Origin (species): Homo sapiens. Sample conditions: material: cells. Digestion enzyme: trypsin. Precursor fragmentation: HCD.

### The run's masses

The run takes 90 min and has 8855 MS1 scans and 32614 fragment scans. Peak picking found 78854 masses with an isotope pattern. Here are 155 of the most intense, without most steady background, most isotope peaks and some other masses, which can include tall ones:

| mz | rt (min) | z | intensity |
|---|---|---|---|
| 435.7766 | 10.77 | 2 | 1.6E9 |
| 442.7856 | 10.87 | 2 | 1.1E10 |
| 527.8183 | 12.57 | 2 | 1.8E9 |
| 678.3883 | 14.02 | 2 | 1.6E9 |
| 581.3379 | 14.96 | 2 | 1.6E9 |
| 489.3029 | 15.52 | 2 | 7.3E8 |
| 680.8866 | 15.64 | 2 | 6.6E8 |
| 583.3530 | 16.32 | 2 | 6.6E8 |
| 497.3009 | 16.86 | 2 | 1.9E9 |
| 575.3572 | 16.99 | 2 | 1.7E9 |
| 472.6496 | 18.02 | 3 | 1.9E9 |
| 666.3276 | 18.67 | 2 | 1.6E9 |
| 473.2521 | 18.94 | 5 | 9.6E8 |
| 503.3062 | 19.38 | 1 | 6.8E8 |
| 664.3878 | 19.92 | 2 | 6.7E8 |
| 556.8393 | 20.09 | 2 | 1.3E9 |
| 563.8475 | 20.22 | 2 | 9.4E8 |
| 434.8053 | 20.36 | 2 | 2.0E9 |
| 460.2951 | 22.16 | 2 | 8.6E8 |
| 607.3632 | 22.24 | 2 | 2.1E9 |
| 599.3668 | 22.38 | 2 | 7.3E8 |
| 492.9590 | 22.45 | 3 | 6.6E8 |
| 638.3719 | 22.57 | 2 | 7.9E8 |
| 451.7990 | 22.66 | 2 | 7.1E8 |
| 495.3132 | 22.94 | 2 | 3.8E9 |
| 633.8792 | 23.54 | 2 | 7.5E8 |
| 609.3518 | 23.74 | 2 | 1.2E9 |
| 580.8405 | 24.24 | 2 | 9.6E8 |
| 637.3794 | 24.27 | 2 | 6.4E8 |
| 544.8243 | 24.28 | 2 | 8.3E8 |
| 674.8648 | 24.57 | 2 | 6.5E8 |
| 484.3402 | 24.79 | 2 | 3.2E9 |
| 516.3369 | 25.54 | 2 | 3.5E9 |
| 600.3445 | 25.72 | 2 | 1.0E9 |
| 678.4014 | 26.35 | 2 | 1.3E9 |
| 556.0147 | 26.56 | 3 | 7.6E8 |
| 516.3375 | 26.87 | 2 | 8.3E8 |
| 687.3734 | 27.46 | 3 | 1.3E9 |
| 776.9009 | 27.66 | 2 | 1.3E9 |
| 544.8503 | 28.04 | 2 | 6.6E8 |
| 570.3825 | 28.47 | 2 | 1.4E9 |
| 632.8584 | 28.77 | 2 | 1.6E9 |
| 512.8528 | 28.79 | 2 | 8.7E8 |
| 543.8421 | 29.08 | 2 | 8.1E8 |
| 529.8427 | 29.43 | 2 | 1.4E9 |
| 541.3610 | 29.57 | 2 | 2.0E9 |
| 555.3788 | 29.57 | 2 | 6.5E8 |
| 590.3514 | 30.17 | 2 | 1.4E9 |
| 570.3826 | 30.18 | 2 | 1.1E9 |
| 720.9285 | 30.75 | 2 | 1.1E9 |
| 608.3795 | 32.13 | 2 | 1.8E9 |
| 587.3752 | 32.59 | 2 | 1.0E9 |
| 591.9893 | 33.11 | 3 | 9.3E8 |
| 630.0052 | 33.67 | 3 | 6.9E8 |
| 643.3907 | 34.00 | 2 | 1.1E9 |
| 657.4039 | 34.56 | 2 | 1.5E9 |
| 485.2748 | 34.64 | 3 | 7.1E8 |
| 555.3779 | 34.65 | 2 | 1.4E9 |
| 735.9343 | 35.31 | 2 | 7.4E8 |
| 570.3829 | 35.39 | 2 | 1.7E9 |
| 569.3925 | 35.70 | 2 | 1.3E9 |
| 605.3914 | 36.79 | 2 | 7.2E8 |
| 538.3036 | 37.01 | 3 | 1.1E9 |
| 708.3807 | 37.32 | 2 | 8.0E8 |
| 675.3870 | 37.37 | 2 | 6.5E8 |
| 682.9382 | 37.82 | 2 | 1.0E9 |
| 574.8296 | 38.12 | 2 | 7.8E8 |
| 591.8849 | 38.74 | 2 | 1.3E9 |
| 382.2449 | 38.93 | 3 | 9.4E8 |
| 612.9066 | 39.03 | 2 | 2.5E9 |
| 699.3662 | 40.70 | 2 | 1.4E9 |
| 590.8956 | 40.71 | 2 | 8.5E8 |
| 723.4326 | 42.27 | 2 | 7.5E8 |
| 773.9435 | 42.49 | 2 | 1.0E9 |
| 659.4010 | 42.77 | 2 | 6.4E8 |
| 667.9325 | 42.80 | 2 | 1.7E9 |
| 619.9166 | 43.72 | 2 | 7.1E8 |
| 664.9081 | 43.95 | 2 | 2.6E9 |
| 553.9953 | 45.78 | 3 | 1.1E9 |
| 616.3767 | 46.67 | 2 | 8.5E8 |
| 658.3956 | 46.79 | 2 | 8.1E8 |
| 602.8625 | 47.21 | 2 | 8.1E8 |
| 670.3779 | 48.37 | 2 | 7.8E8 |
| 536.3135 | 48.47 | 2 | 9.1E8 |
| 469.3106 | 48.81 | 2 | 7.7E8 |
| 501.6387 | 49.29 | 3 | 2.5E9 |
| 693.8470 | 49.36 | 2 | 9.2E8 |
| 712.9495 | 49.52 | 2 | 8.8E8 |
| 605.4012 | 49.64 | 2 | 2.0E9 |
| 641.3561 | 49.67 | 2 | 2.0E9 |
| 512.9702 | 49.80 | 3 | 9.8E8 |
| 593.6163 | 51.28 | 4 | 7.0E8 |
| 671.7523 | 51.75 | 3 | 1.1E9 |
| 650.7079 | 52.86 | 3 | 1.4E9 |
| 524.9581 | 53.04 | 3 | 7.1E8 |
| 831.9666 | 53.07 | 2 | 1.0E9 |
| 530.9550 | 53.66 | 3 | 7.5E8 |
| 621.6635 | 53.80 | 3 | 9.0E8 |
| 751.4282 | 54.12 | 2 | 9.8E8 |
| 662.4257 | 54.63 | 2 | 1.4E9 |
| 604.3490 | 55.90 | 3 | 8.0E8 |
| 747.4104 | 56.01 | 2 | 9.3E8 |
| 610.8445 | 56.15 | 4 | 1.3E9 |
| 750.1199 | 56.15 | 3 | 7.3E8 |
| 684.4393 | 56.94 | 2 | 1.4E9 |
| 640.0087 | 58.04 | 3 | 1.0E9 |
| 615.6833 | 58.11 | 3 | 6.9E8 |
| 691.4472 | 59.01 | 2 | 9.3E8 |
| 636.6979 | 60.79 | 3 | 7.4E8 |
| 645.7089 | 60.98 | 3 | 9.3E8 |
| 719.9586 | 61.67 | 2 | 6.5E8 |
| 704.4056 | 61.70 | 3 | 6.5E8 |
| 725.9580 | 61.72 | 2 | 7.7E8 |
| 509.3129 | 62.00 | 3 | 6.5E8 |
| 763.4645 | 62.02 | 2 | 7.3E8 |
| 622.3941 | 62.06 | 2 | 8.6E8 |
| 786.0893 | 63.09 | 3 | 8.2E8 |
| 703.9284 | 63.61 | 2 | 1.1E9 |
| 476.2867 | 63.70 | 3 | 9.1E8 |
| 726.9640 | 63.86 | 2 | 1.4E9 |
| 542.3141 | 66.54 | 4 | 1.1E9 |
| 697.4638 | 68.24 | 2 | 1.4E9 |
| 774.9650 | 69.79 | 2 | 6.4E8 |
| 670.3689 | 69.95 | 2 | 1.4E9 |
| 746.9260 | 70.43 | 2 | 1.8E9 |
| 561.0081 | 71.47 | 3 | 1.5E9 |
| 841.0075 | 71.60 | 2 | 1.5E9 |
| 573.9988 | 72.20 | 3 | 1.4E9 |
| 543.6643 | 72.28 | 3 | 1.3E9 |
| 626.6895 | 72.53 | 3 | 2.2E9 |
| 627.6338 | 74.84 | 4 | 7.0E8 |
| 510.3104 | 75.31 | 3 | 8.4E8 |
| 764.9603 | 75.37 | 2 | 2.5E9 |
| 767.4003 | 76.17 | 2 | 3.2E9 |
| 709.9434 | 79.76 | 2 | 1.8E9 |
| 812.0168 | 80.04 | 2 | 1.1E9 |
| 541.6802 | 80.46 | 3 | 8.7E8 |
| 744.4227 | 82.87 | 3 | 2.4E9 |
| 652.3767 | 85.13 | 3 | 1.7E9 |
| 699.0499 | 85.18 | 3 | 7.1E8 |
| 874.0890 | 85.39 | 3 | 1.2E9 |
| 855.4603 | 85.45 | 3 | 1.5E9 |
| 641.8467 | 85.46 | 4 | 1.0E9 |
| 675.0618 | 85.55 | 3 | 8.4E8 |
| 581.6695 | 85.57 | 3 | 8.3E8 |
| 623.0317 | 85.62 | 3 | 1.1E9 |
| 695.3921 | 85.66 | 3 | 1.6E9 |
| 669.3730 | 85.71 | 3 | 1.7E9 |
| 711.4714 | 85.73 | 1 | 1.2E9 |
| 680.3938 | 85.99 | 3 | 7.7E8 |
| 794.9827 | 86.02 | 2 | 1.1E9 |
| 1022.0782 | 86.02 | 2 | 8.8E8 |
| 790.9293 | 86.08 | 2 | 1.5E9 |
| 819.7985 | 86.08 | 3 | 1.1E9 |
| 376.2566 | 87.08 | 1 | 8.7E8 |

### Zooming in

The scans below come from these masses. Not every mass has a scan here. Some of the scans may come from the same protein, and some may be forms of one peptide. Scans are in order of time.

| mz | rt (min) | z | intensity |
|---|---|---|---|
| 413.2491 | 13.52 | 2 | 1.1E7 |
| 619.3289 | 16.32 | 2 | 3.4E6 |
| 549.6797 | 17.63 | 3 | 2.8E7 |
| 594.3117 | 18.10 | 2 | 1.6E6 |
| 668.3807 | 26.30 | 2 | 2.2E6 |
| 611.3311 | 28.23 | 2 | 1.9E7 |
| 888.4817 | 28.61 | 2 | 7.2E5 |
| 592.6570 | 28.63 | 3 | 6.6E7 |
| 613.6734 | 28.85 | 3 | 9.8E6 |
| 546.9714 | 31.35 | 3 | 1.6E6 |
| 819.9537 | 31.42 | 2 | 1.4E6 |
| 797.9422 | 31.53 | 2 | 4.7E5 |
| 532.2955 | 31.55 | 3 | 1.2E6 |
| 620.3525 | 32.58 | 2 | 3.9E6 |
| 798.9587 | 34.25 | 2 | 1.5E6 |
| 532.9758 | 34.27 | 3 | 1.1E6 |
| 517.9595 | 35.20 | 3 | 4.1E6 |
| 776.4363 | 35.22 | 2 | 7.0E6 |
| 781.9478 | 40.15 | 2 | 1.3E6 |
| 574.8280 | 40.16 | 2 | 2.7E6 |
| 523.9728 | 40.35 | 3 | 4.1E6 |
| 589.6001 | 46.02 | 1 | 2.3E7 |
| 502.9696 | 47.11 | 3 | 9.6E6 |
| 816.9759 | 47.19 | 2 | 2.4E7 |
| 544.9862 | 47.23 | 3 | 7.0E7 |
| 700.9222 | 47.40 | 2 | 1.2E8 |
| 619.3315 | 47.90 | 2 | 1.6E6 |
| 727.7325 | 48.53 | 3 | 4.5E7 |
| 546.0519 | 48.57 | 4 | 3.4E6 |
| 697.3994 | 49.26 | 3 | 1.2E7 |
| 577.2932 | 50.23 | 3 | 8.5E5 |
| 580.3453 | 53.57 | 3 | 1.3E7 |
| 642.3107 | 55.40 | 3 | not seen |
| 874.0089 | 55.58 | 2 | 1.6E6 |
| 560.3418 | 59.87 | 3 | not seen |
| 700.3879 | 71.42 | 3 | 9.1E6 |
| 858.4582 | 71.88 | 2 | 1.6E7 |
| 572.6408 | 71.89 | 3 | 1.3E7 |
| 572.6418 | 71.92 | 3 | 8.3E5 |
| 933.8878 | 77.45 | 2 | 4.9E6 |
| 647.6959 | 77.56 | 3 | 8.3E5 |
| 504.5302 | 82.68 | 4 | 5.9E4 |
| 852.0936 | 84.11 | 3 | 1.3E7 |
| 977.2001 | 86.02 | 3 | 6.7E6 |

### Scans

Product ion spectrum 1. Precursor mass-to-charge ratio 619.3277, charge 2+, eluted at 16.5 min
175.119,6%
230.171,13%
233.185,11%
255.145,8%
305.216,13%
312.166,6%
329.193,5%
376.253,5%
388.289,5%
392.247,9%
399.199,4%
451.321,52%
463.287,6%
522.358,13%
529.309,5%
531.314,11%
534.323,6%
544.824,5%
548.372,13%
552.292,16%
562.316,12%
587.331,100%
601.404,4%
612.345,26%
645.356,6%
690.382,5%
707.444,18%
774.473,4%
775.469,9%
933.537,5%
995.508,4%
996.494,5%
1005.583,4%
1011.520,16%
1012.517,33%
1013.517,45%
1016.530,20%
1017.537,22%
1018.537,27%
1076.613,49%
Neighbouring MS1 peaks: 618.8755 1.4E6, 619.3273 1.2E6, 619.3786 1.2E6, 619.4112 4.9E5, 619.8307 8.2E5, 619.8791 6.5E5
Matched peaks: 175.119 (y1), 329.193 (y3), 529.309 (y5), 376.253 (b1), 562.316 (b3), 255.145 (y2-NH3), 312.166 (y3-NH3), 399.199 (y4-NH3), 612.345 (y6-CH4SO), 645.356 (b4-CH4SO), 534.323 (a3), 587.331 (precursor-CH4SO++), 305.216 (intact tag)
Proposed peptide: (+304.21)-AADM(+15.99)LSGPR (confidence 0.90)
From: Delta-1-pyrroline-5-carboxylate dehydrogenase, mitochondrial (ALDH4A1, P30038)

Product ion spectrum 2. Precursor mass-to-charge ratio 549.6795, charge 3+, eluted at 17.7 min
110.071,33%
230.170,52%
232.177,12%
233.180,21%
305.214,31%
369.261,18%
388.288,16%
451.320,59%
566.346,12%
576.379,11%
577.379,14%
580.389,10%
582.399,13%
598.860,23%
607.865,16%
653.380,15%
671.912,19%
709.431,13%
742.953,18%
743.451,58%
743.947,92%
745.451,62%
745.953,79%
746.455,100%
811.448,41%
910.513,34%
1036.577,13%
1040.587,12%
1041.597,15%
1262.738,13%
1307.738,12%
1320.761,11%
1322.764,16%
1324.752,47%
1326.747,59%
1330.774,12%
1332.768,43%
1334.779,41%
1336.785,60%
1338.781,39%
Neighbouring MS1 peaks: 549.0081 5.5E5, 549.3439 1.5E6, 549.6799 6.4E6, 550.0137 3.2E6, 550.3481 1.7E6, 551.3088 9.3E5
Matched peaks: 451.320 (y1), 566.346 (y2), 653.380 (y3), 811.448 (y5), 910.513 (y6), 369.261 (b1++), 598.860 (b6++), 305.214 (intact tag)
Proposed peptide: (+304.21)-K(+304.21)VGTSDK(+304.21) (confidence 0.99)
From: Cation-independent mannose-6-phosphate receptor (IGF2R, P11717)

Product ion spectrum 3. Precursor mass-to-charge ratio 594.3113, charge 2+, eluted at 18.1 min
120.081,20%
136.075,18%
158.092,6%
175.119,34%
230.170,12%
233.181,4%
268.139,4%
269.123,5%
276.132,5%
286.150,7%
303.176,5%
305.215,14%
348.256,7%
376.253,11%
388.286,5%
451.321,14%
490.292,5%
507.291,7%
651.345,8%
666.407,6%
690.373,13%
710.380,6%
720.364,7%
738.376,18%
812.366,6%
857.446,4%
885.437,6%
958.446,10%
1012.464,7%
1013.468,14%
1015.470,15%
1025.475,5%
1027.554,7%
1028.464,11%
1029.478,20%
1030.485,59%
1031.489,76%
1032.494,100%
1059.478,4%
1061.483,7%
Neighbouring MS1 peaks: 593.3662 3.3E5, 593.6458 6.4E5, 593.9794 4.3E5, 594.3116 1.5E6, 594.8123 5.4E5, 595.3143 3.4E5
Matched peaks: 175.119 (y1), 303.176 (y2), 812.366 (y7), 376.253 (b1), 507.291 (b2), 651.345 (b4), 738.376 (b5), 885.437 (b6), 158.092 (y1-NH3), 286.150 (y2-NH3), 720.364 (b5-H2O), 348.256 (a1), 710.380 (a5), 857.446 (a6), 120.081 (imm F), 305.215 (intact tag)
Proposed peptide: (+304.21)-AMSGSFQR (confidence 0.99)
From: Serine/threonine-protein kinase WNK3 (WNK3, Q9BYP7)

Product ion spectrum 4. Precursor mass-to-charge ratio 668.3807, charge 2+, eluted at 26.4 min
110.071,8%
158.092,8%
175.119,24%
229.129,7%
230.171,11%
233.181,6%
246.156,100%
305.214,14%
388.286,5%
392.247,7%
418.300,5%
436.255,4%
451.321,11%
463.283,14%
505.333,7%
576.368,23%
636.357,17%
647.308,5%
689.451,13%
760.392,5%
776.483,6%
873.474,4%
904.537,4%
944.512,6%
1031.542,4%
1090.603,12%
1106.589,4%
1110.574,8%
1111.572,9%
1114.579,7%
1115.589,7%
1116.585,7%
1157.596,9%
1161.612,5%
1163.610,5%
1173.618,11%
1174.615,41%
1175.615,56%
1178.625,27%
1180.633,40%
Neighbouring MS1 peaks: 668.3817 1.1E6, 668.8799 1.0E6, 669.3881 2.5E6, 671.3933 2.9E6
Matched peaks: 175.119 (y1), 246.156 (y2), 647.308 (y6), 760.392 (y7), 873.474 (y8), 944.512 (y9), 392.247 (b1), 463.283 (b2), 576.368 (b3), 689.451 (b4), 776.483 (b5), 904.537 (b6), 1090.603 (b8), 158.092 (y1-NH3), 229.129 (y2-NH3), 305.214 (intact tag)
Proposed peptide: (+304.21)-SAILSQADAR (confidence 0.99)
From: Guanine nucleotide-binding protein-like 3 (GNL3, Q9BVP2)

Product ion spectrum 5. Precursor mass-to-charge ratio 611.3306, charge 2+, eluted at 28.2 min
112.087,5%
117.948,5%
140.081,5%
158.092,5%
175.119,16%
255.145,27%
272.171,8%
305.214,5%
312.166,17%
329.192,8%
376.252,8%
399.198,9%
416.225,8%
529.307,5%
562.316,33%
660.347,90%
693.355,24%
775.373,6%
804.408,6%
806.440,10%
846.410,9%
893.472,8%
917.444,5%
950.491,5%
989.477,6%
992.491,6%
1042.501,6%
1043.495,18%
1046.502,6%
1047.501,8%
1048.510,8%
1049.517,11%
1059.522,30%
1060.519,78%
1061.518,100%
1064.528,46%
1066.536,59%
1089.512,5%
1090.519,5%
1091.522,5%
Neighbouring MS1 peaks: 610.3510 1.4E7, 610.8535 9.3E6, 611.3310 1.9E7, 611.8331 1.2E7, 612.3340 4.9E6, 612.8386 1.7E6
Against scan 1, the neutral mass is about 15.99 Da lighter. The peaks in common include scan 1's b1, b3, y1, y3 and y5.
Matched peaks: 175.119 (y1), 272.171 (y2), 329.192 (y3), 416.225 (y4), 529.307 (y5), 660.347 (y6), 775.373 (y7), 846.410 (y8), 376.252 (b1), 562.316 (b3), 693.355 (b4), 806.440 (b5), 893.472 (b6), 950.491 (b7), 158.092 (y1-NH3), 255.145 (y2-NH3), 312.166 (y3-NH3), 399.198 (y4-NH3), 112.087 (imm R-NH3), 305.214 (intact tag)
Proposed peptide: (+304.21)-AADMLSGPR (confidence 0.99)
From: Delta-1-pyrroline-5-carboxylate dehydrogenase, mitochondrial (ALDH4A1, P30038)

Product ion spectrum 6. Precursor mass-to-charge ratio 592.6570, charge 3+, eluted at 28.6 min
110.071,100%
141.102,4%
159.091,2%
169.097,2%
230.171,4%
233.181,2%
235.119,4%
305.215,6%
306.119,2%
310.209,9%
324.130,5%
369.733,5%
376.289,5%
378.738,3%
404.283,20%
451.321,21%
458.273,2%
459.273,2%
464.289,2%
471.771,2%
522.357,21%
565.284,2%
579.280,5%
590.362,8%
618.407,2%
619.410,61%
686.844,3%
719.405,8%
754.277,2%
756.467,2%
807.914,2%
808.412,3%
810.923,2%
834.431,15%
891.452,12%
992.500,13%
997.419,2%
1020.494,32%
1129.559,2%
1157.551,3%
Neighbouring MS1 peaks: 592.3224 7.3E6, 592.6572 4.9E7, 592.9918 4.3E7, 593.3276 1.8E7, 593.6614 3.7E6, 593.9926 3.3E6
Matched peaks: 451.321 (y1), 522.357 (y2), 619.410 (y3), 310.209 (y3++), 756.467 (y4), 378.738 (y4++), 471.771 (y6++), 686.844 (y9++), 404.283 (b1), 590.362 (b2), 719.405 (b3), 834.431 (b4), 891.452 (b5), 1020.494 (b6), 1157.551 (b7), 579.280 (b7++), 376.289 (a1), 992.500 (a6), 1129.559 (a7), 141.102 (internal PA-CO), 169.097 (internal PA), 235.119 (internal HP), 306.119 (internal GEH-H2O), 324.130 (internal GEH), 110.071 (imm H), 159.091 (imm W), 305.215 (intact tag)
Proposed peptide: (+304.21)-VWEDGEHPAK(+304.21) (confidence 0.99)
From: Pseudouridylate synthase 1 homolog (PUS1, Q9Y606)

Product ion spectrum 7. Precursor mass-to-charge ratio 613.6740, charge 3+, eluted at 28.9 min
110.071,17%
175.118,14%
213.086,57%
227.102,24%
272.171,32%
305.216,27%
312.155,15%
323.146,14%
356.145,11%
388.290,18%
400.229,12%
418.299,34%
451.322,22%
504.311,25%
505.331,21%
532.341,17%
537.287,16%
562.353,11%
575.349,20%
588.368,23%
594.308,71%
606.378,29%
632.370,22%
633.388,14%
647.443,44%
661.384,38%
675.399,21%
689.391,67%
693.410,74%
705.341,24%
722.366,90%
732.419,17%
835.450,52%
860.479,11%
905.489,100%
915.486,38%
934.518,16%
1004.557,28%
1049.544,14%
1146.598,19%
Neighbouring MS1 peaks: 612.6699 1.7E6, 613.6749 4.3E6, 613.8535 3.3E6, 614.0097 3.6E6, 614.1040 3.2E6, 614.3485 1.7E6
Matched peaks: 175.118 (y1), 272.171 (y2), 400.229 (y3), 537.287 (y4), 594.308 (y5), 722.366 (y6), 835.450 (y7), 934.518 (y8), 1049.544 (y9), 1146.598 (y10), 418.299 (b1), 505.331 (b2), 606.378 (b3), 693.410 (b4), 905.489 (b6), 1004.557 (b7), 705.341 (y6-NH3), 588.368 (b3-H2O), 675.399 (b4-H2O), 213.086 (internal PD), 312.155 (internal PDV), 323.146 (internal QGH), 110.071 (imm H), 305.216 (intact tag)
Proposed peptide: (+304.21)-LSTSPDVIQGHQPR (confidence 0.99)
From: Ubiquitin-conjugating enzyme E2 J1 (UBE2J1, Q9Y385)

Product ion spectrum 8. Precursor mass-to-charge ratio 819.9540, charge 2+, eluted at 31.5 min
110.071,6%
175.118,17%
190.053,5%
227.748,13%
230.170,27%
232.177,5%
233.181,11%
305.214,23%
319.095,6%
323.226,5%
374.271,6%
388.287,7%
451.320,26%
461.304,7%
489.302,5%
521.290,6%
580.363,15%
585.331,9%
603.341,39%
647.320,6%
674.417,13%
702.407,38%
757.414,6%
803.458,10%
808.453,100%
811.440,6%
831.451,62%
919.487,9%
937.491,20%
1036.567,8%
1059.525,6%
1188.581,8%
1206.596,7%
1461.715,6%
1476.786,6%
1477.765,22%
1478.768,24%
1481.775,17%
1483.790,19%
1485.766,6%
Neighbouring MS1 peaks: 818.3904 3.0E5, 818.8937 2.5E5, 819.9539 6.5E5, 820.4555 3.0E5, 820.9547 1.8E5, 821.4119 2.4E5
Matched peaks: 451.320 (y1), 580.363 (y2), 808.453 (y4), 937.491 (y5), 1036.567 (y6), 489.302 (b2), 603.341 (b3), 702.407 (b4), 831.451 (b5), 1059.525 (b7), 1188.581 (b8), 919.487 (y5-H2O), 585.331 (b3-H2O), 374.271 (a1), 461.304 (a2), 674.417 (a4), 803.458 (a5), 811.440 (precursor-NH3++), 305.214 (intact tag)
Proposed peptide: (+304.21)-PSNVEPMEK(+304.21) (confidence 0.99)
From: Guanine nucleotide-binding protein-like 3 (GNL3, Q9BVP2)

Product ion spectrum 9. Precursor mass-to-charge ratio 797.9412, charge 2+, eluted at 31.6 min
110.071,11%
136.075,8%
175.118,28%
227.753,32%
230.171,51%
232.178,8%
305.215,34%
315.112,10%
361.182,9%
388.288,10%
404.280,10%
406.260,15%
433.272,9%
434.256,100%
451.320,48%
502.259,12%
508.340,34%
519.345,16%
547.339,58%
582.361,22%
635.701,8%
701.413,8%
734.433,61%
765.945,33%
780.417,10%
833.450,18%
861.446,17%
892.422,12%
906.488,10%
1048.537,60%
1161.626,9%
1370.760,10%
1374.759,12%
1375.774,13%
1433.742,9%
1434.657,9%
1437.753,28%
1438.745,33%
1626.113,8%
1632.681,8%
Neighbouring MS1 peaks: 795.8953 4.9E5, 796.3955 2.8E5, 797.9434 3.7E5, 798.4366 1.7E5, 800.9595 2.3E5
Matched peaks: 451.320 (y1), 508.340 (y2), 734.433 (y4), 1048.537 (y7), 1161.626 (y8), 434.256 (b1), 547.339 (b2), 701.413 (b4), 861.446 (b5), 406.260 (a1), 519.345 (a2), 833.450 (a5), 315.112 (internal PGC(+57.02)), 305.215 (intact tag)
Proposed peptide: (+304.21)-ELPGC(+57.02)PEGK(+304.21) (confidence 0.99)
From: SPARC-related modular calcium-binding protein 1 (SMOC1, Q9H4F8)

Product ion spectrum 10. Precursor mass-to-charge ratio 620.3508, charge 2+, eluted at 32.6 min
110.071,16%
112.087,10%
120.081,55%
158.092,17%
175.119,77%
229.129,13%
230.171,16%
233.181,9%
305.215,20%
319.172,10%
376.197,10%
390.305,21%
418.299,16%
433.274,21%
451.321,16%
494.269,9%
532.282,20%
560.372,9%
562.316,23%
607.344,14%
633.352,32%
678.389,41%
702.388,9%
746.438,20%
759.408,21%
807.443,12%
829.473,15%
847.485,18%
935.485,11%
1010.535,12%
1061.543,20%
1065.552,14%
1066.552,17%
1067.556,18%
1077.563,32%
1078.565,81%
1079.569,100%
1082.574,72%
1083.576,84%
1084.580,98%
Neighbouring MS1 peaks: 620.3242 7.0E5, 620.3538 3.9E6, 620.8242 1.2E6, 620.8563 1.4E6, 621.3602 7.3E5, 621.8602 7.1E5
Matched peaks: 175.119 (y1), 494.269 (y4), 678.389 (y6), 807.443 (y7), 433.274 (b1), 562.316 (b2), 633.352 (b3), 746.438 (b4), 847.485 (b5), 158.092 (y1-NH3), 229.129 (y2-NH3), 376.197 (y3-NH3), 829.473 (b5-H2O), 112.087 (imm R-NH3), 120.081 (imm F), 305.215 (intact tag)
Proposed peptide: (+304.21)-QEALTFAR (confidence 0.90)
From: Inactive glycosyltransferase 25 family member 3 (CERCAM, Q5T4B2)

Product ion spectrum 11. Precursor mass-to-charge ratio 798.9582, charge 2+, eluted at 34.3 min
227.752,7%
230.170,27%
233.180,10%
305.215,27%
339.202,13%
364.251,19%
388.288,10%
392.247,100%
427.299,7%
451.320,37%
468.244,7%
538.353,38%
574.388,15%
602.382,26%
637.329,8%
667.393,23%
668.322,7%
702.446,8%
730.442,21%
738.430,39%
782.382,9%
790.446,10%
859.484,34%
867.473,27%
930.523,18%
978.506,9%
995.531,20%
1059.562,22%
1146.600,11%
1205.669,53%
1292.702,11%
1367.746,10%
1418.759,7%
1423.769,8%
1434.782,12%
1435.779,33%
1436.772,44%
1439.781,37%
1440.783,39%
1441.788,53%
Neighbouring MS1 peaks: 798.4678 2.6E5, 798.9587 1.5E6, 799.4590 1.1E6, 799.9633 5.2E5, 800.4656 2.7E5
Matched peaks: 451.320 (y1), 538.353 (y2), 667.393 (y3), 738.430 (y4), 867.473 (y5), 995.531 (y6), 1205.669 (y8), 392.247 (b1), 602.382 (b3), 730.442 (b4), 859.484 (b5), 930.523 (b6), 1059.562 (b7), 1146.600 (b8), 978.506 (y6-NH3), 364.251 (a1), 574.388 (a3), 702.446 (a4), 790.446 (precursor-NH3++), 339.202 (internal PLQ), 468.244 (internal PLQE), 668.322 (internal PLQEAE), 305.215 (intact tag)
Proposed peptide: (+304.21)-SPLQEAESK(+304.21) (confidence 0.99)
From: Centrosome-associated protein ALMS1 (ALMS1, Q8TCU4)

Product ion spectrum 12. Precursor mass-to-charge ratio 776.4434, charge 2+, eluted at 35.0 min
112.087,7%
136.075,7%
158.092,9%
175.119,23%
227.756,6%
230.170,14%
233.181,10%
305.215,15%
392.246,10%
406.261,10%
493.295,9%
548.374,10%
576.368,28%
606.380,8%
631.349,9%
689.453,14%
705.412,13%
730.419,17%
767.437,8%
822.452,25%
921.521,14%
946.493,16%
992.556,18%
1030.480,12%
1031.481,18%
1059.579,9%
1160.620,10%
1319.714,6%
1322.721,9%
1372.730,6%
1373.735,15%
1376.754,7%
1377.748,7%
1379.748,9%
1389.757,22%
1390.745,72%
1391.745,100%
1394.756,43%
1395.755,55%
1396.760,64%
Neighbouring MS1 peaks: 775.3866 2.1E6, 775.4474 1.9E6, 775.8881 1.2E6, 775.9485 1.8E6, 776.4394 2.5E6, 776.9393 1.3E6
Matched peaks: 175.119 (y1), 631.349 (y6), 730.419 (y7), 946.493 (y9), 1059.579 (y10), 1160.620 (y11), 392.246 (b1), 493.295 (b2), 606.380 (b3), 822.452 (b5), 921.521 (b6), 992.556 (b7), 1377.748 (b11), 158.092 (y1-NH3), 767.437 (precursor-H2O++), 112.087 (imm R-NH3), 305.215 (intact tag)
Proposed peptide: (+304.21)-STISEVALQSGR (confidence 0.90)
From: Heme A synthase COX15 (COX15, Q7KZN9)

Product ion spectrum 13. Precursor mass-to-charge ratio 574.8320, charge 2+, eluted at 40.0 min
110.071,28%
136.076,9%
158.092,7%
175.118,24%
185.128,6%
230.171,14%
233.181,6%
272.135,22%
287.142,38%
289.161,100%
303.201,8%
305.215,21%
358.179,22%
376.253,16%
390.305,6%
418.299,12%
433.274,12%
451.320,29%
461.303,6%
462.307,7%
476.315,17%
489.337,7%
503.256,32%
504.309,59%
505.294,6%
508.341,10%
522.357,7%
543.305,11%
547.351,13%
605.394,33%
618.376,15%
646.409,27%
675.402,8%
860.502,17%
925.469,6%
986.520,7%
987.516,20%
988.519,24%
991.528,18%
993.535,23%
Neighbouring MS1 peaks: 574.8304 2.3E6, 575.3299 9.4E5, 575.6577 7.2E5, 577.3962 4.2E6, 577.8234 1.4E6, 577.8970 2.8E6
Matched peaks: 175.118 (y1), 289.161 (y2), 503.256 (y4), 418.299 (b1), 646.409 (b3), 860.502 (b5), 158.092 (y1-NH3), 272.135 (y2-NH3), 390.305 (a1), 305.215 (intact tag)
Proposed peptide: (+304.21)-LLDVDNR (confidence 0.95)
From: Cytochrome c oxidase subunit 2 (MT-CO2, P00403)

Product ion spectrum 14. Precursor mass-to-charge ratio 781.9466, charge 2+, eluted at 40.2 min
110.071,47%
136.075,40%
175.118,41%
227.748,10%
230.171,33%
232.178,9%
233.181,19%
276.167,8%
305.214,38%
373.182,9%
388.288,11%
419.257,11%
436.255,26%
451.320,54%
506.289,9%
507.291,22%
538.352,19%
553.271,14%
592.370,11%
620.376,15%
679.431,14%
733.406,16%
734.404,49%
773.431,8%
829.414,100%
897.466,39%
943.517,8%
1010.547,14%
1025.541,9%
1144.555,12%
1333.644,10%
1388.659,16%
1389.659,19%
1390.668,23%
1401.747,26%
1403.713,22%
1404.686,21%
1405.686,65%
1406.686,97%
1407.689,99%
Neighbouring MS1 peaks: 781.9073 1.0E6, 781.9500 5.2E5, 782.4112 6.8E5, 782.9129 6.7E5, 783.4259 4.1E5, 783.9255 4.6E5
Matched peaks: 451.320 (y1), 538.352 (y2), 943.517 (y5), 436.255 (b1), 507.291 (b2), 620.376 (b3), 1025.541 (b6), 773.431 (precursor-NH3++), 136.075 (imm Y), 305.214 (intact tag)
Proposed peptide: (+304.21)-MALNYQSK(+304.21) (confidence 0.99)
From: Phospholipid-transporting ATPase IH (ATP11A, P98196)

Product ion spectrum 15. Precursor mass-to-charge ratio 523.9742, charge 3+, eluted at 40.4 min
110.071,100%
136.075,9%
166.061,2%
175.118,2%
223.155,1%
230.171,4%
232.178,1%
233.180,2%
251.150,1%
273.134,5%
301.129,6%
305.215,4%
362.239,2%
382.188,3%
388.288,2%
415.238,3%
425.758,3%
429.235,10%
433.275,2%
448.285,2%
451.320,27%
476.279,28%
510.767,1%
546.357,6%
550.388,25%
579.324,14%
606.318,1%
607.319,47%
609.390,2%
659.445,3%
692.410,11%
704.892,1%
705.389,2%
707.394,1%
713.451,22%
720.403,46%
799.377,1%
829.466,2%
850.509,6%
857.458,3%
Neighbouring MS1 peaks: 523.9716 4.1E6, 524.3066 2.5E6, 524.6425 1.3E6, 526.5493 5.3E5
Matched peaks: 451.320 (y1), 550.388 (y2), 713.451 (y3), 850.509 (y4), 425.758 (y4++), 362.239 (b1), 476.279 (b2), 607.319 (b3), 720.403 (b4), 857.458 (b5), 429.235 (b5++), 510.767 (b6++), 448.285 (a2), 579.324 (a3), 692.410 (a4), 829.466 (a5), 223.155 (internal LH-CO), 251.150 (internal LH), 273.134 (internal HY-CO), 301.129 (internal HY), 382.188 (internal MLH), 110.071 (imm H), 136.075 (imm Y), 305.215 (intact tag)
Proposed peptide: (+304.21)-GNMLHYVK(+304.21) (confidence 0.99)
From: Coatomer subunit alpha (COPA, P53621)

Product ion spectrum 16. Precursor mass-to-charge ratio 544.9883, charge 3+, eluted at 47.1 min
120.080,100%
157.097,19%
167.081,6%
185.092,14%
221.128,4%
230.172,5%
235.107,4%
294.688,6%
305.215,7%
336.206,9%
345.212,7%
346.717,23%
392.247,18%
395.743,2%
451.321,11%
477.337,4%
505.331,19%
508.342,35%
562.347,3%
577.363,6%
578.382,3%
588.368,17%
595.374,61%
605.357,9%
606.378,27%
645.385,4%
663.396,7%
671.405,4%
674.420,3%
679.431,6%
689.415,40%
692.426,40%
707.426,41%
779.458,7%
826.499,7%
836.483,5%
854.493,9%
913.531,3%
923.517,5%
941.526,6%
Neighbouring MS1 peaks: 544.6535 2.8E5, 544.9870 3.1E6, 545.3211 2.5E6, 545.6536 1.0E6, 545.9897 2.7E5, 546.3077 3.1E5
Matched peaks: 451.321 (y1), 508.342 (y2), 595.374 (y3), 692.426 (y4), 346.717 (y4++), 779.458 (y5), 392.247 (b1), 505.331 (b2), 606.378 (b3), 707.426 (b4), 854.493 (b5), 941.526 (b6), 577.363 (y3-H2O), 674.420 (y4-H2O), 588.368 (b3-H2O), 689.415 (b4-H2O), 836.483 (b5-H2O), 923.517 (b6-H2O), 477.337 (a2), 578.382 (a3), 679.431 (a4), 826.499 (a5), 913.531 (a6), 157.097 (internal SP-CO), 167.081 (internal SP-H2O), 185.092 (internal SP), 235.107 (internal FS), 120.080 (imm F), 305.215 (intact tag)
Proposed peptide: (+304.21)-SLTTFSPSGK(+304.21) (confidence 0.99)
From: Proteasome subunit alpha type-2 (PSMA2, P25787)

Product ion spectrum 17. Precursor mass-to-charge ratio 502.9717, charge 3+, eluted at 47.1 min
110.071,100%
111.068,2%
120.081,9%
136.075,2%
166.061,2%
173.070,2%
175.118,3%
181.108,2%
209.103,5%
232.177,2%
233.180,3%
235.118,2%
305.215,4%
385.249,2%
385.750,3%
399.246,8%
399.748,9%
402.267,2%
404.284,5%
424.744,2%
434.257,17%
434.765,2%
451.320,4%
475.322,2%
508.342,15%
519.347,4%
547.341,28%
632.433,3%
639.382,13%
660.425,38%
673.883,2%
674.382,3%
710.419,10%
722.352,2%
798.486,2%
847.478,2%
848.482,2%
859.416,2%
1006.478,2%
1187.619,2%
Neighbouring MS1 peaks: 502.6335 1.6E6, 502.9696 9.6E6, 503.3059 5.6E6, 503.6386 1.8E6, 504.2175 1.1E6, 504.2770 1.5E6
Matched peaks: 451.320 (y1), 508.342 (y2), 639.382 (y3), 710.419 (y4), 847.478 (y5), 434.257 (b1), 547.341 (b2), 660.425 (b3), 399.246 (b4++), 434.765 (b5++), 519.347 (a2), 632.433 (a3), 181.108 (internal HA-CO), 209.103 (internal HA), 110.071 (imm H), 305.215 (intact tag)
Proposed peptide: (+304.21)-EILHAMGK(+304.21) (confidence 0.99)
From: Amine oxidase [flavin-containing] B (MAOB, P27338)

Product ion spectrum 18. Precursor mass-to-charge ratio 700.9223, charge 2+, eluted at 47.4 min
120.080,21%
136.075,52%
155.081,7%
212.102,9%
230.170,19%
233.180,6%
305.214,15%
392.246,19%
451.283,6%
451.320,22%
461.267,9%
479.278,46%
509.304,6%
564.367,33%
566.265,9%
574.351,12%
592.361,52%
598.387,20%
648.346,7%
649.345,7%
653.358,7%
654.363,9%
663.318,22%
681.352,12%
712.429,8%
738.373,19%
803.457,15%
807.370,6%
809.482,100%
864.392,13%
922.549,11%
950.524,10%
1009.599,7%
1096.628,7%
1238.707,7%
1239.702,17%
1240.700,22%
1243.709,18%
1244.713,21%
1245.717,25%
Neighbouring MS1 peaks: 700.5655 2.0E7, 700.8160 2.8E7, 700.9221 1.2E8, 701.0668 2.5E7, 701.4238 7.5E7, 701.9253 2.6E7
Matched peaks: 451.320 (y1), 598.387 (y2), 712.429 (y3), 809.482 (y4), 1009.599 (y6), 392.246 (b1), 479.278 (b2), 592.361 (b3), 803.457 (b5), 950.524 (b6), 461.267 (b2-H2O), 574.351 (b3-H2O), 451.283 (a2), 564.367 (a3), 212.102 (internal PN), 120.080 (imm F), 305.214 (intact tag)
Proposed peptide: (+304.21)-SSLPNFK(+304.21) (confidence 0.99)
From: Sorting nexin-6 (SNX6, Q9UNH7)

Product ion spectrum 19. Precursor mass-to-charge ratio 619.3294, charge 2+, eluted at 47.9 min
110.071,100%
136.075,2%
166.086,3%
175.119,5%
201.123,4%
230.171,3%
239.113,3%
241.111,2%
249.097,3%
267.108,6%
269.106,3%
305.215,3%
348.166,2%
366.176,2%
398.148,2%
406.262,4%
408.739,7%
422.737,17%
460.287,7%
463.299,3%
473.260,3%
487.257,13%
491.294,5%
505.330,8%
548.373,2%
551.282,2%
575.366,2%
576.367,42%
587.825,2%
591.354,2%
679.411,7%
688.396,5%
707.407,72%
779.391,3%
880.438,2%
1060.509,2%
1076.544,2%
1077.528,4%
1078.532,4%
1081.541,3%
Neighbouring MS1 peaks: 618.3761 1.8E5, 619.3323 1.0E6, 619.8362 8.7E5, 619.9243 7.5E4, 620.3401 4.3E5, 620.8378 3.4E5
Matched peaks: 166.086 (y1), 406.262 (b1), 505.330 (b2), 576.367 (b3), 707.407 (b4), 422.737 (b5++), 487.257 (b6++), 548.373 (a3), 679.411 (a4), 239.113 (internal HE-CO), 241.111 (internal MH-CO), 249.097 (internal HE-H2O), 267.108 (internal HE), 269.106 (internal MH), 348.166 (internal HEV-H2O), 366.176 (internal HEV), 398.148 (internal MHE), 110.071 (imm H), 305.215 (intact tag)
Proposed peptide: (+304.21)-TVAMHEVF (confidence 0.99)
From: Sorting nexin-6 (SNX6, Q9UNH7) (or a close relative)

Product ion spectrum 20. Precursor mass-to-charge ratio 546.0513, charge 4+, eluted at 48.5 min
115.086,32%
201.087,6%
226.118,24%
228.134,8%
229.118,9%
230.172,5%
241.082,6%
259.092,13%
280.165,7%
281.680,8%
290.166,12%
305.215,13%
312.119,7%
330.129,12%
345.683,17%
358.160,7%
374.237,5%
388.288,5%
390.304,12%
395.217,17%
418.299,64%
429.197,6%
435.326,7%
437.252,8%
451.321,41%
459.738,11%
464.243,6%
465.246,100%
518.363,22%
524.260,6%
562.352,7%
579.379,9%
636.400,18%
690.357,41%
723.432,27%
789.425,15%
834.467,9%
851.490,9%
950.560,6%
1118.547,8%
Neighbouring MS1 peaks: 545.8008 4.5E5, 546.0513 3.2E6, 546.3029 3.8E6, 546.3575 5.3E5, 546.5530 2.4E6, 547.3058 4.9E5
Matched peaks: 451.321 (y1), 579.379 (y2), 636.400 (y3), 723.432 (y4), 851.490 (y5), 950.560 (y6), 465.246 (b1), 690.357 (b3), 789.425 (b4), 1118.547 (b7), 562.352 (y2-NH3), 281.680 (y2-NH3++), 834.467 (y5-NH3), 437.252 (a1), 201.087 (internal EA), 226.118 (internal PQ), 228.134 (internal QV), 229.118 (internal VE), 241.082 (internal EE-H2O), 259.092 (internal EE), 312.119 (internal EEA-H2O), 330.129 (internal EEA), 358.160 (internal VEE), 429.197 (internal VEEA), 305.215 (intact tag)
Proposed peptide: (+304.21)-C(+57.02)PQVEEAIVQSGQK(+304.21) (confidence 0.99)
From: Guanine nucleotide-binding protein-like 3 (GNL3, Q9BVP2)

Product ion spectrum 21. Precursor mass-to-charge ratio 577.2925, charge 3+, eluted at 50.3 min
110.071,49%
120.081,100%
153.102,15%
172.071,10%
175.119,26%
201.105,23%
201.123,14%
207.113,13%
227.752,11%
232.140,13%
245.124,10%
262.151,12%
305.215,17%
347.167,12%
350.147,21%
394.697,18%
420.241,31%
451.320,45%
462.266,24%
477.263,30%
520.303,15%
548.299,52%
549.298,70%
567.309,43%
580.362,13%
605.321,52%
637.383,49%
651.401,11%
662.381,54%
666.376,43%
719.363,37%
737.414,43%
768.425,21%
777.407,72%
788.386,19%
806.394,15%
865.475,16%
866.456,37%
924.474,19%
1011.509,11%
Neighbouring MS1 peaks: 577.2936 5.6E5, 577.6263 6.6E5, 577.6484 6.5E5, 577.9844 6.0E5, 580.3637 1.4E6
Matched peaks: 175.119 (y1), 262.151 (y2), 462.266 (y4), 549.298 (y5), 662.381 (y6), 777.407 (y7), 924.474 (y8), 1011.509 (y9), 420.241 (b1), 477.263 (b2), 548.299 (b3), 605.321 (b4), 719.363 (b5), 806.394 (b6), 245.124 (y2-NH3), 788.386 (b6-H2O), 520.303 (a3), 172.071 (internal GN), 201.123 (internal LS), 120.081 (imm F), 305.215 (intact tag)
Proposed peptide: (+304.21)-DGAGNSFDLSSLSR (confidence 0.99)
From: Cation-independent mannose-6-phosphate receptor (IGF2R, P11717)

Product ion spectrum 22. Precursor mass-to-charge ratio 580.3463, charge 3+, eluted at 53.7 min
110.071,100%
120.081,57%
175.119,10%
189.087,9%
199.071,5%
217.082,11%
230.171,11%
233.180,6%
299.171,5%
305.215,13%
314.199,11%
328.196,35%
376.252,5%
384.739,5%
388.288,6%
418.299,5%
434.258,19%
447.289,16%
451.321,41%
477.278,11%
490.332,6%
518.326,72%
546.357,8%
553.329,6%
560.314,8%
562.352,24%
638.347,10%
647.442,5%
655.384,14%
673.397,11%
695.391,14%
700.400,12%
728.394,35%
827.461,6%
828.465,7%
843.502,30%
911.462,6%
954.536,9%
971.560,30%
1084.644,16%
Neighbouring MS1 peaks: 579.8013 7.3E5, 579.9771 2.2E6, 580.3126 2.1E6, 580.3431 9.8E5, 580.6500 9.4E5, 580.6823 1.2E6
Matched peaks: 175.119 (y1), 560.314 (y5), 673.397 (y6), 843.502 (y8), 971.560 (y9), 1084.644 (y10), 376.252 (b1), 447.289 (b2), 518.326 (b3), 655.384 (b4), 328.196 (b4++), 384.739 (b5++), 477.278 (b7++), 954.536 (y9-NH3), 490.332 (a3), 299.171 (internal LQG), 110.071 (imm H), 305.215 (intact tag)
Proposed peptide: (+304.21)-AAAHLQGLIQVASR (confidence 0.99)
From: Acyl-CoA-binding domain-containing protein 6 (ACBD6, Q9BR61)

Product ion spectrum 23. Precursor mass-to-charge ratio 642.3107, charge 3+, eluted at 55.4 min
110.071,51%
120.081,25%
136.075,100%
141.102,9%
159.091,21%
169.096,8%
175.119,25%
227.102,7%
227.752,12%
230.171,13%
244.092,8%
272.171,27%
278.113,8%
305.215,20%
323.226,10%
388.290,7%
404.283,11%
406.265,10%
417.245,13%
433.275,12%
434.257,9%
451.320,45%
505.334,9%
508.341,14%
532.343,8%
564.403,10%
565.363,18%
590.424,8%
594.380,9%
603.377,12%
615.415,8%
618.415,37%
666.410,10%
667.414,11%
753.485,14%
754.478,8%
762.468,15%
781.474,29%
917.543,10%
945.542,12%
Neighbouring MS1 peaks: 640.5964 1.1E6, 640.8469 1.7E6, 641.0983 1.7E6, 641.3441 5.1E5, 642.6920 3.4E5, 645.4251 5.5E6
Matched peaks: nothing assigned
Proposed peptide: unidentified

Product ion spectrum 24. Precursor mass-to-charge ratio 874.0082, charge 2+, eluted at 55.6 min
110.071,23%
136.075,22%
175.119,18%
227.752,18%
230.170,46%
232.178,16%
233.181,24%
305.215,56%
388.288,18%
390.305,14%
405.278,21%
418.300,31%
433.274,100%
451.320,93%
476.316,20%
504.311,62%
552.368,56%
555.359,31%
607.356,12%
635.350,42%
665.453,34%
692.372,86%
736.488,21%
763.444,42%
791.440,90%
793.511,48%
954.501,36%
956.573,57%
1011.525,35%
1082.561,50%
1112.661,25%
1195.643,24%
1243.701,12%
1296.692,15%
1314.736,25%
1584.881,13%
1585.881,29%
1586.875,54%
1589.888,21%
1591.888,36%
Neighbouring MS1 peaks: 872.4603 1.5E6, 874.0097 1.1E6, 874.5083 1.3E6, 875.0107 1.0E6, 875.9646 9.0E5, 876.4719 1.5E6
Matched peaks: 451.320 (y1), 552.368 (y2), 665.453 (y3), 736.488 (y4), 793.511 (y5), 956.573 (y6), 1112.661 (y8), 1243.701 (y9), 1314.736 (y10), 433.274 (b1), 504.311 (b2), 635.350 (b3), 692.372 (b4), 791.440 (b5), 954.501 (b6), 1011.525 (b7), 1082.561 (b8), 1195.643 (b9), 1296.692 (b10), 405.278 (a1), 476.316 (a2), 607.356 (a3), 763.444 (a5), 136.075 (imm Y), 305.215 (intact tag)
Proposed peptide: (+304.21)-QAMGVYGALTK(+304.21) (confidence 0.99)
From: Stomatin-like protein 2, mitochondrial (STOML2, Q9UJZ1)

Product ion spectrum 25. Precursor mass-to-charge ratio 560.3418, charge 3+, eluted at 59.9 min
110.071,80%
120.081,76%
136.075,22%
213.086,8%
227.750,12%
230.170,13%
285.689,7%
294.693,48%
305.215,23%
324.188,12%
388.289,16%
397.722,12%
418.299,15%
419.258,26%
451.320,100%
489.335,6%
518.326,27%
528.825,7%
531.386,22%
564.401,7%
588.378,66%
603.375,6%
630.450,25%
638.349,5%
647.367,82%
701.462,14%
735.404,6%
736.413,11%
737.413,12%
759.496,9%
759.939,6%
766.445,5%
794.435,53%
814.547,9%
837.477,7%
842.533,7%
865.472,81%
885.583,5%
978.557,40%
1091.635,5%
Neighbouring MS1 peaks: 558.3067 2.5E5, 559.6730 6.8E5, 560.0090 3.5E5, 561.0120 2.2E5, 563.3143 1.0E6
Matched peaks: 451.320 (y1), 588.378 (y2), 294.693 (y2++), 701.462 (y3), 814.547 (y4), 885.583 (y5), 419.258 (b1), 518.326 (b2), 647.367 (b3), 794.435 (b4), 865.472 (b5), 978.557 (b6), 1091.635 (b7), 766.445 (a4), 837.477 (a5), 110.071 (imm H), 120.081 (imm F), 305.215 (intact tag)
Proposed peptide: (+304.21)-NVEFALIHK(+304.21) (confidence 0.99)
From: Ribose-phosphate pyrophosphokinase 2 (PRPS2, P11908)

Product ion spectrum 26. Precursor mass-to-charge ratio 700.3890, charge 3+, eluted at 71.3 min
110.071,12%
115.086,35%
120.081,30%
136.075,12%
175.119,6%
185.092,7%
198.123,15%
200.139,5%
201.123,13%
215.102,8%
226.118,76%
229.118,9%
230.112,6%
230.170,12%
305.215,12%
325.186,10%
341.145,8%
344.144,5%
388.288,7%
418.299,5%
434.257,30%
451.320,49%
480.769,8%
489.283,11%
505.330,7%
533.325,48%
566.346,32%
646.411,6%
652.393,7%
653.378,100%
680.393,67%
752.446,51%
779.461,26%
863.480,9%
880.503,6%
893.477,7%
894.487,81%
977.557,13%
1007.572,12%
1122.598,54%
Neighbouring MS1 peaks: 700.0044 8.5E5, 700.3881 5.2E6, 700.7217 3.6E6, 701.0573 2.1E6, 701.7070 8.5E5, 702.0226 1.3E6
Matched peaks: 451.320 (y1), 566.346 (y2), 653.378 (y3), 752.446 (y4), 880.503 (y5), 977.557 (y6), 489.283 (y6++), 434.257 (b1), 533.325 (b2), 680.393 (b3), 779.461 (b4), 894.487 (b5), 1007.572 (b6), 1122.598 (b7), 863.480 (y5-NH3), 480.769 (y6-NH3++), 505.330 (a2), 652.393 (a3), 198.123 (internal PQ-CO), 201.123 (internal DI-CO), 215.102 (internal VD), 226.118 (internal PQ), 229.118 (internal DI), 325.186 (internal PQV), 341.145 (internal DPQ), 344.144 (internal DID), 120.081 (imm F), 305.215 (intact tag)
Proposed peptide: (+304.21)-EVFVDIDPQVSDK(+304.21) (confidence 0.99)
From: Protein arginine methyltransferase NDUFAF7, mitochondrial (NDUFAF7, Q7L592)

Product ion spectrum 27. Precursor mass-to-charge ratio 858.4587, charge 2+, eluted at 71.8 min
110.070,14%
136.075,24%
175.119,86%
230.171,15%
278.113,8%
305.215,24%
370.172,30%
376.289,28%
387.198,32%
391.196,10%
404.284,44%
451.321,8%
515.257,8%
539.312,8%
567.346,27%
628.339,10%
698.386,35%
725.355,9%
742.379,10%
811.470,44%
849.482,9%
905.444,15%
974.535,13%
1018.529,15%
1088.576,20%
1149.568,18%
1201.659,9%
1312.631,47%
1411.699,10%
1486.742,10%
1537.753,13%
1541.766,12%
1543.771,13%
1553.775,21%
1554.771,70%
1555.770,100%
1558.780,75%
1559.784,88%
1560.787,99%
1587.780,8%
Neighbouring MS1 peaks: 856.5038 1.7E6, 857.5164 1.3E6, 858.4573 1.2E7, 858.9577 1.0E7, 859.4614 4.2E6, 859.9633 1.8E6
Matched peaks: 175.119 (y1), 387.198 (y3), 515.257 (y4), 628.339 (y5), 742.379 (y6), 905.444 (y7), 1018.529 (y8), 1149.568 (y9), 1312.631 (y10), 404.284 (b1), 567.346 (b2), 698.386 (b3), 811.470 (b4), 974.535 (b5), 1088.576 (b6), 1201.659 (b7), 370.172 (y3-NH3), 725.355 (y6-NH3), 376.289 (a1), 278.113 (internal YN), 391.196 (internal LYN), 136.075 (imm Y), 305.215 (intact tag)
Proposed peptide: (+304.21)-VYMLYNLQPDR (confidence 0.99)
From: DNA-directed RNA polymerase III subunit RPC6 (POLR3F, Q9H1D9)

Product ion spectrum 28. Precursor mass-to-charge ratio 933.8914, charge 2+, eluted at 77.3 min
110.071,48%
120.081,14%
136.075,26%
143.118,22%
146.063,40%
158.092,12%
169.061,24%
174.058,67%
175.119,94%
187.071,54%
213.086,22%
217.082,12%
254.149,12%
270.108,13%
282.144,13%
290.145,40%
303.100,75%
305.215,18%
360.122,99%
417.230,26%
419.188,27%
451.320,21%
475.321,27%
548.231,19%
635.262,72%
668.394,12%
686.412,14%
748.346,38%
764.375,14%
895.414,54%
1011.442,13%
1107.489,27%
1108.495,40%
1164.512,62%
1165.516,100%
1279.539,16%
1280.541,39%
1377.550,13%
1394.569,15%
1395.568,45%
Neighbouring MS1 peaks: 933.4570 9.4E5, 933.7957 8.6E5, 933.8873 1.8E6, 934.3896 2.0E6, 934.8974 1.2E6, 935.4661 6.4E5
Matched peaks: 175.119 (y1), 290.145 (y2), 419.188 (y3), 548.231 (y4), 635.262 (y5), 748.346 (y6), 895.414 (y7), 1107.489 (y9), 1164.512 (y10), 1279.539 (y11), 1394.569 (y12), 174.058 (b1), 303.100 (b2), 360.122 (b3), 158.092 (y1-NH3), 1377.550 (y12-NH3), 146.063 (a1), 169.061 (internal EG-H2O), 187.071 (internal EG), 213.086 (internal PD), 217.082 (internal SE), 270.108 (internal DGP), 120.081 (imm F)
Proposed peptide: (+42.01)-MEGLDDGPDFLSEEDR (confidence 0.99)
From: Sorting nexin-6 (SNX6, Q9UNH7)

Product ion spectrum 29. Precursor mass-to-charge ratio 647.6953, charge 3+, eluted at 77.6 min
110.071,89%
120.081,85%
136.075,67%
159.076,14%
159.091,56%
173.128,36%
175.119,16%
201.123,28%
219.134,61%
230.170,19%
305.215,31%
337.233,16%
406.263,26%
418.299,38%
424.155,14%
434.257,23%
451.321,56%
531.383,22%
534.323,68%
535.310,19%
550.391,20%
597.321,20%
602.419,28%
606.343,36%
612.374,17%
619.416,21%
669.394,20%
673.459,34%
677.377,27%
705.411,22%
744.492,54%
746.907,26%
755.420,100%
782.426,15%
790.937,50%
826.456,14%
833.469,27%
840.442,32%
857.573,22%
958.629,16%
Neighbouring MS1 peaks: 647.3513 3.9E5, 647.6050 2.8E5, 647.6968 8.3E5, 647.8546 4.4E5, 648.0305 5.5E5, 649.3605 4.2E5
Matched peaks: 219.134 (y2), 418.299 (b1), 531.383 (b2), 602.419 (b3), 673.459 (b4), 744.492 (b5), 857.573 (b6), 958.629 (b7), 612.374 (b9++), 669.394 (b10++), 755.420 (b12++), 790.937 (b13++), 826.456 (b14++), 201.123 (y2-H2O), 746.907 (b12-NH3++), 782.426 (b13-NH3++), 159.076 (internal AS), 424.155 (internal HNGD), 110.071 (imm H), 305.215 (intact tag)
Proposed peptide: (+304.21)-ILAAALTQHNGDAAASL (confidence 0.99)
From: Stomatin-like protein 2, mitochondrial (STOML2, Q9UJZ1)

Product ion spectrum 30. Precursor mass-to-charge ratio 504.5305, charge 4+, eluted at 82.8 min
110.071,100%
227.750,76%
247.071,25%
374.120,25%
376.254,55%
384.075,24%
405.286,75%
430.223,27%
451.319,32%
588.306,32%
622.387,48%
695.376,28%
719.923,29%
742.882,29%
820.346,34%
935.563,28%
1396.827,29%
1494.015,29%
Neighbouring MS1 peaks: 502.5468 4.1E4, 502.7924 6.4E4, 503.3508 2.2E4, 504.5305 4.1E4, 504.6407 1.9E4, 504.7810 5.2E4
Matched peaks: nothing assigned
Proposed peptide: unknown

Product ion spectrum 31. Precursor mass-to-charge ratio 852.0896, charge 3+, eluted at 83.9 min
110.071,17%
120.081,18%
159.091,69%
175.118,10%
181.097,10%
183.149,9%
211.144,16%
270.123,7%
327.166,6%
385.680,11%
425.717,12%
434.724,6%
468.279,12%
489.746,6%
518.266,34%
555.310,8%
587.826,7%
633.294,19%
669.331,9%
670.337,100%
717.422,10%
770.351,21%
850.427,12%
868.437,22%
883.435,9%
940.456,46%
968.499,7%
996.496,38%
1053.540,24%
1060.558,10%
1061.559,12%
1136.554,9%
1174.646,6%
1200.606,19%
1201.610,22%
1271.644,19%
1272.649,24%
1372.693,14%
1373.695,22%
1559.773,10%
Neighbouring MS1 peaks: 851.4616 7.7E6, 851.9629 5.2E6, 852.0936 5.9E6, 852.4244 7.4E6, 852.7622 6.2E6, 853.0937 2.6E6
Matched peaks: 175.118 (y1), 518.266 (y4), 633.294 (y5), 770.351 (y6), 385.680 (y6++), 883.435 (y7), 940.456 (y8), 1053.540 (y9), 1200.606 (y10), 1271.644 (y11), 1372.693 (y12), 468.279 (b1), 555.310 (b2), 670.337 (b3), 868.437 (b5), 996.496 (b6), 850.427 (b5-H2O), 968.499 (a6), 327.166 (internal PTQ), 110.071 (imm H), 120.081 (imm F), 159.091 (imm W), 1201.610 (y10 M+1), 1272.649 (y11 M+1), 1373.695 (y12 M+1)
Proposed peptide: (+304.21)-YSDPTQWTAFLGLHDQSQR (confidence 0.99)
From: Suppressor of tumorigenicity 14 protein (ST14, Q9Y5Y6)

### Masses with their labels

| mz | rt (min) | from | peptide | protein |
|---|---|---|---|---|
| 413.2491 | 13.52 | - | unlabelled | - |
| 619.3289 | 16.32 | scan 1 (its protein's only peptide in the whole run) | (+304.21)-AADM(+15.99)LSGPR | ALDH4A1 (rests on one peptide) |
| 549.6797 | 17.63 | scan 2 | (+304.21)-K(+304.21)VGTSDK(+304.21) | IGF2R |
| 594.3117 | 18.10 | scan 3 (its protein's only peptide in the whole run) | (+304.21)-AMSGSFQR | WNK3 (rests on one peptide) |
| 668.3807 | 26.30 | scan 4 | (+304.21)-SAILSQADAR | GNL3 |
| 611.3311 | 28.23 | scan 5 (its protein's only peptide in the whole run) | (+304.21)-AADMLSGPR | ALDH4A1 (rests on one peptide) |
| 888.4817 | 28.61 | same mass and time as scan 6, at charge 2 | (+304.21)-VWEDGEHPAK(+304.21) | PUS1 |
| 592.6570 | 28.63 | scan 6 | (+304.21)-VWEDGEHPAK(+304.21) | PUS1 |
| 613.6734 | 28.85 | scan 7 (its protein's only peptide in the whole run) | (+304.21)-LSTSPDVIQGHQPR | UBE2J1 (rests on one peptide) |
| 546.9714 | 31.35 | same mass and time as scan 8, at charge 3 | (+304.21)-PSNVEPMEK(+304.21) | GNL3 |
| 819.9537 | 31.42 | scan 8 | (+304.21)-PSNVEPMEK(+304.21) | GNL3 |
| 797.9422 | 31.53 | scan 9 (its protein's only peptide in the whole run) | (+304.21)-ELPGC(+57.02)PEGK(+304.21) | SMOC1 (rests on one peptide) |
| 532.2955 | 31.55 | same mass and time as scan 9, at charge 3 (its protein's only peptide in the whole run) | (+304.21)-ELPGC(+57.02)PEGK(+304.21) | SMOC1 (rests on one peptide) |
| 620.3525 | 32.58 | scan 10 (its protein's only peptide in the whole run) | (+304.21)-QEALTFAR | CERCAM (rests on one peptide) |
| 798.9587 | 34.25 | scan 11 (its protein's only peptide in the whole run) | (+304.21)-SPLQEAESK(+304.21) | ALMS1 (rests on one peptide) |
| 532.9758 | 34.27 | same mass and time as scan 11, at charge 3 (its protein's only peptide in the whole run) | (+304.21)-SPLQEAESK(+304.21) | ALMS1 (rests on one peptide) |
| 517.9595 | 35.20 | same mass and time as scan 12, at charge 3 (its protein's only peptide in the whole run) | (+304.21)-STISEVALQSGR | COX15 (rests on one peptide) |
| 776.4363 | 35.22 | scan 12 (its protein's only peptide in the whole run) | (+304.21)-STISEVALQSGR | COX15 (rests on one peptide) |
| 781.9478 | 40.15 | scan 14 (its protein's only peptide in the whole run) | (+304.21)-MALNYQSK(+304.21) | ATP11A (rests on one peptide) |
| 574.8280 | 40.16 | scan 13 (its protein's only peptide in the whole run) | (+304.21)-LLDVDNR | MT-CO2 (rests on one peptide) |
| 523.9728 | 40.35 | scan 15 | (+304.21)-GNMLHYVK(+304.21) | COPA |
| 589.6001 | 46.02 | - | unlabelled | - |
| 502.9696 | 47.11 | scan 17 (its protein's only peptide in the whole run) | (+304.21)-EILHAMGK(+304.21) | MAOB (rests on one peptide) |
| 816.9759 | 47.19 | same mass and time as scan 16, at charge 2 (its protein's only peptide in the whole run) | (+304.21)-SLTTFSPSGK(+304.21) | PSMA2 (rests on one peptide) |
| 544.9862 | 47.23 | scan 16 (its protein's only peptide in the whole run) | (+304.21)-SLTTFSPSGK(+304.21) | PSMA2 (rests on one peptide) |
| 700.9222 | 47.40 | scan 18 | (+304.21)-SSLPNFK(+304.21) | SNX6 |
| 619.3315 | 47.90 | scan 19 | (+304.21)-TVAMHEVF | SNX6 (or a close relative) |
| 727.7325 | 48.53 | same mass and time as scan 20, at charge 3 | (+304.21)-C(+57.02)PQVEEAIVQSGQK(+304.21) | GNL3 |
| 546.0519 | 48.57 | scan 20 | (+304.21)-C(+57.02)PQVEEAIVQSGQK(+304.21) | GNL3 |
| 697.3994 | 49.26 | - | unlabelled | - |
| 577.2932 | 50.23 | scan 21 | (+304.21)-DGAGNSFDLSSLSR | IGF2R |
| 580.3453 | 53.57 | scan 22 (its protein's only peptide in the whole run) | (+304.21)-AAAHLQGLIQVASR | ACBD6 (rests on one peptide) |
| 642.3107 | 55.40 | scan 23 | unlabelled | - |
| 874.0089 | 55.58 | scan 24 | (+304.21)-QAMGVYGALTK(+304.21) | STOML2 |
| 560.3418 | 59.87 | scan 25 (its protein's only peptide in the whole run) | (+304.21)-NVEFALIHK(+304.21) | PRPS2 (rests on one peptide) |
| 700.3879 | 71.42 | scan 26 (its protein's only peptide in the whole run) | (+304.21)-EVFVDIDPQVSDK(+304.21) | NDUFAF7 (rests on one peptide) |
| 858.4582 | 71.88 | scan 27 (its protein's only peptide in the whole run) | (+304.21)-VYMLYNLQPDR | POLR3F (rests on one peptide) |
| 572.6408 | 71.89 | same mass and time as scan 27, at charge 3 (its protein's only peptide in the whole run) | (+304.21)-VYMLYNLQPDR | POLR3F (rests on one peptide) |
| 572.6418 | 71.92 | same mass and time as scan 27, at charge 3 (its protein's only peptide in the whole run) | (+304.21)-VYMLYNLQPDR | POLR3F (rests on one peptide) |
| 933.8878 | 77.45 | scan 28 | (+42.01)-MEGLDDGPDFLSEEDR | SNX6 |
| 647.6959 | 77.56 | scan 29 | (+304.21)-ILAAALTQHNGDAAASL | STOML2 |
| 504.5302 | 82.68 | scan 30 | unlabelled | - |
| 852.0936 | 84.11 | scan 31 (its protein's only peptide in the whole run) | (+304.21)-YSDPTQWTAFLGLHDQSQR | ST14 (rests on one peptide) |
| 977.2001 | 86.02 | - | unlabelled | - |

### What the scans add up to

- Scans 2 and 21: 2 peptides of Cation-independent mannose-6-phosphate receptor (IGF2R, P11717). These scans cover residues 1373-1386 and 2206-2212 of its 2491 residues.
- Scans 4, 8 and 20: 3 peptides of Guanine nucleotide-binding protein-like 3 (GNL3, Q9BVP2). These scans cover residues 100-108, 158-171 and 338-347 of its 549 residues.
- Scans 18, 19 and 28: 3 peptides of Sorting nexin-6 (SNX6, Q9UNH7). These scans cover residues 2-17, 54-60 and 140-147 of its 406 residues. 1 of the peptides could also come from a close relative.
- Scans 24 and 29: 2 peptides of Stomatin-like protein 2, mitochondrial (STOML2, Q9UJZ1). These scans cover residues 260-276 and 311-321 of its 356 residues.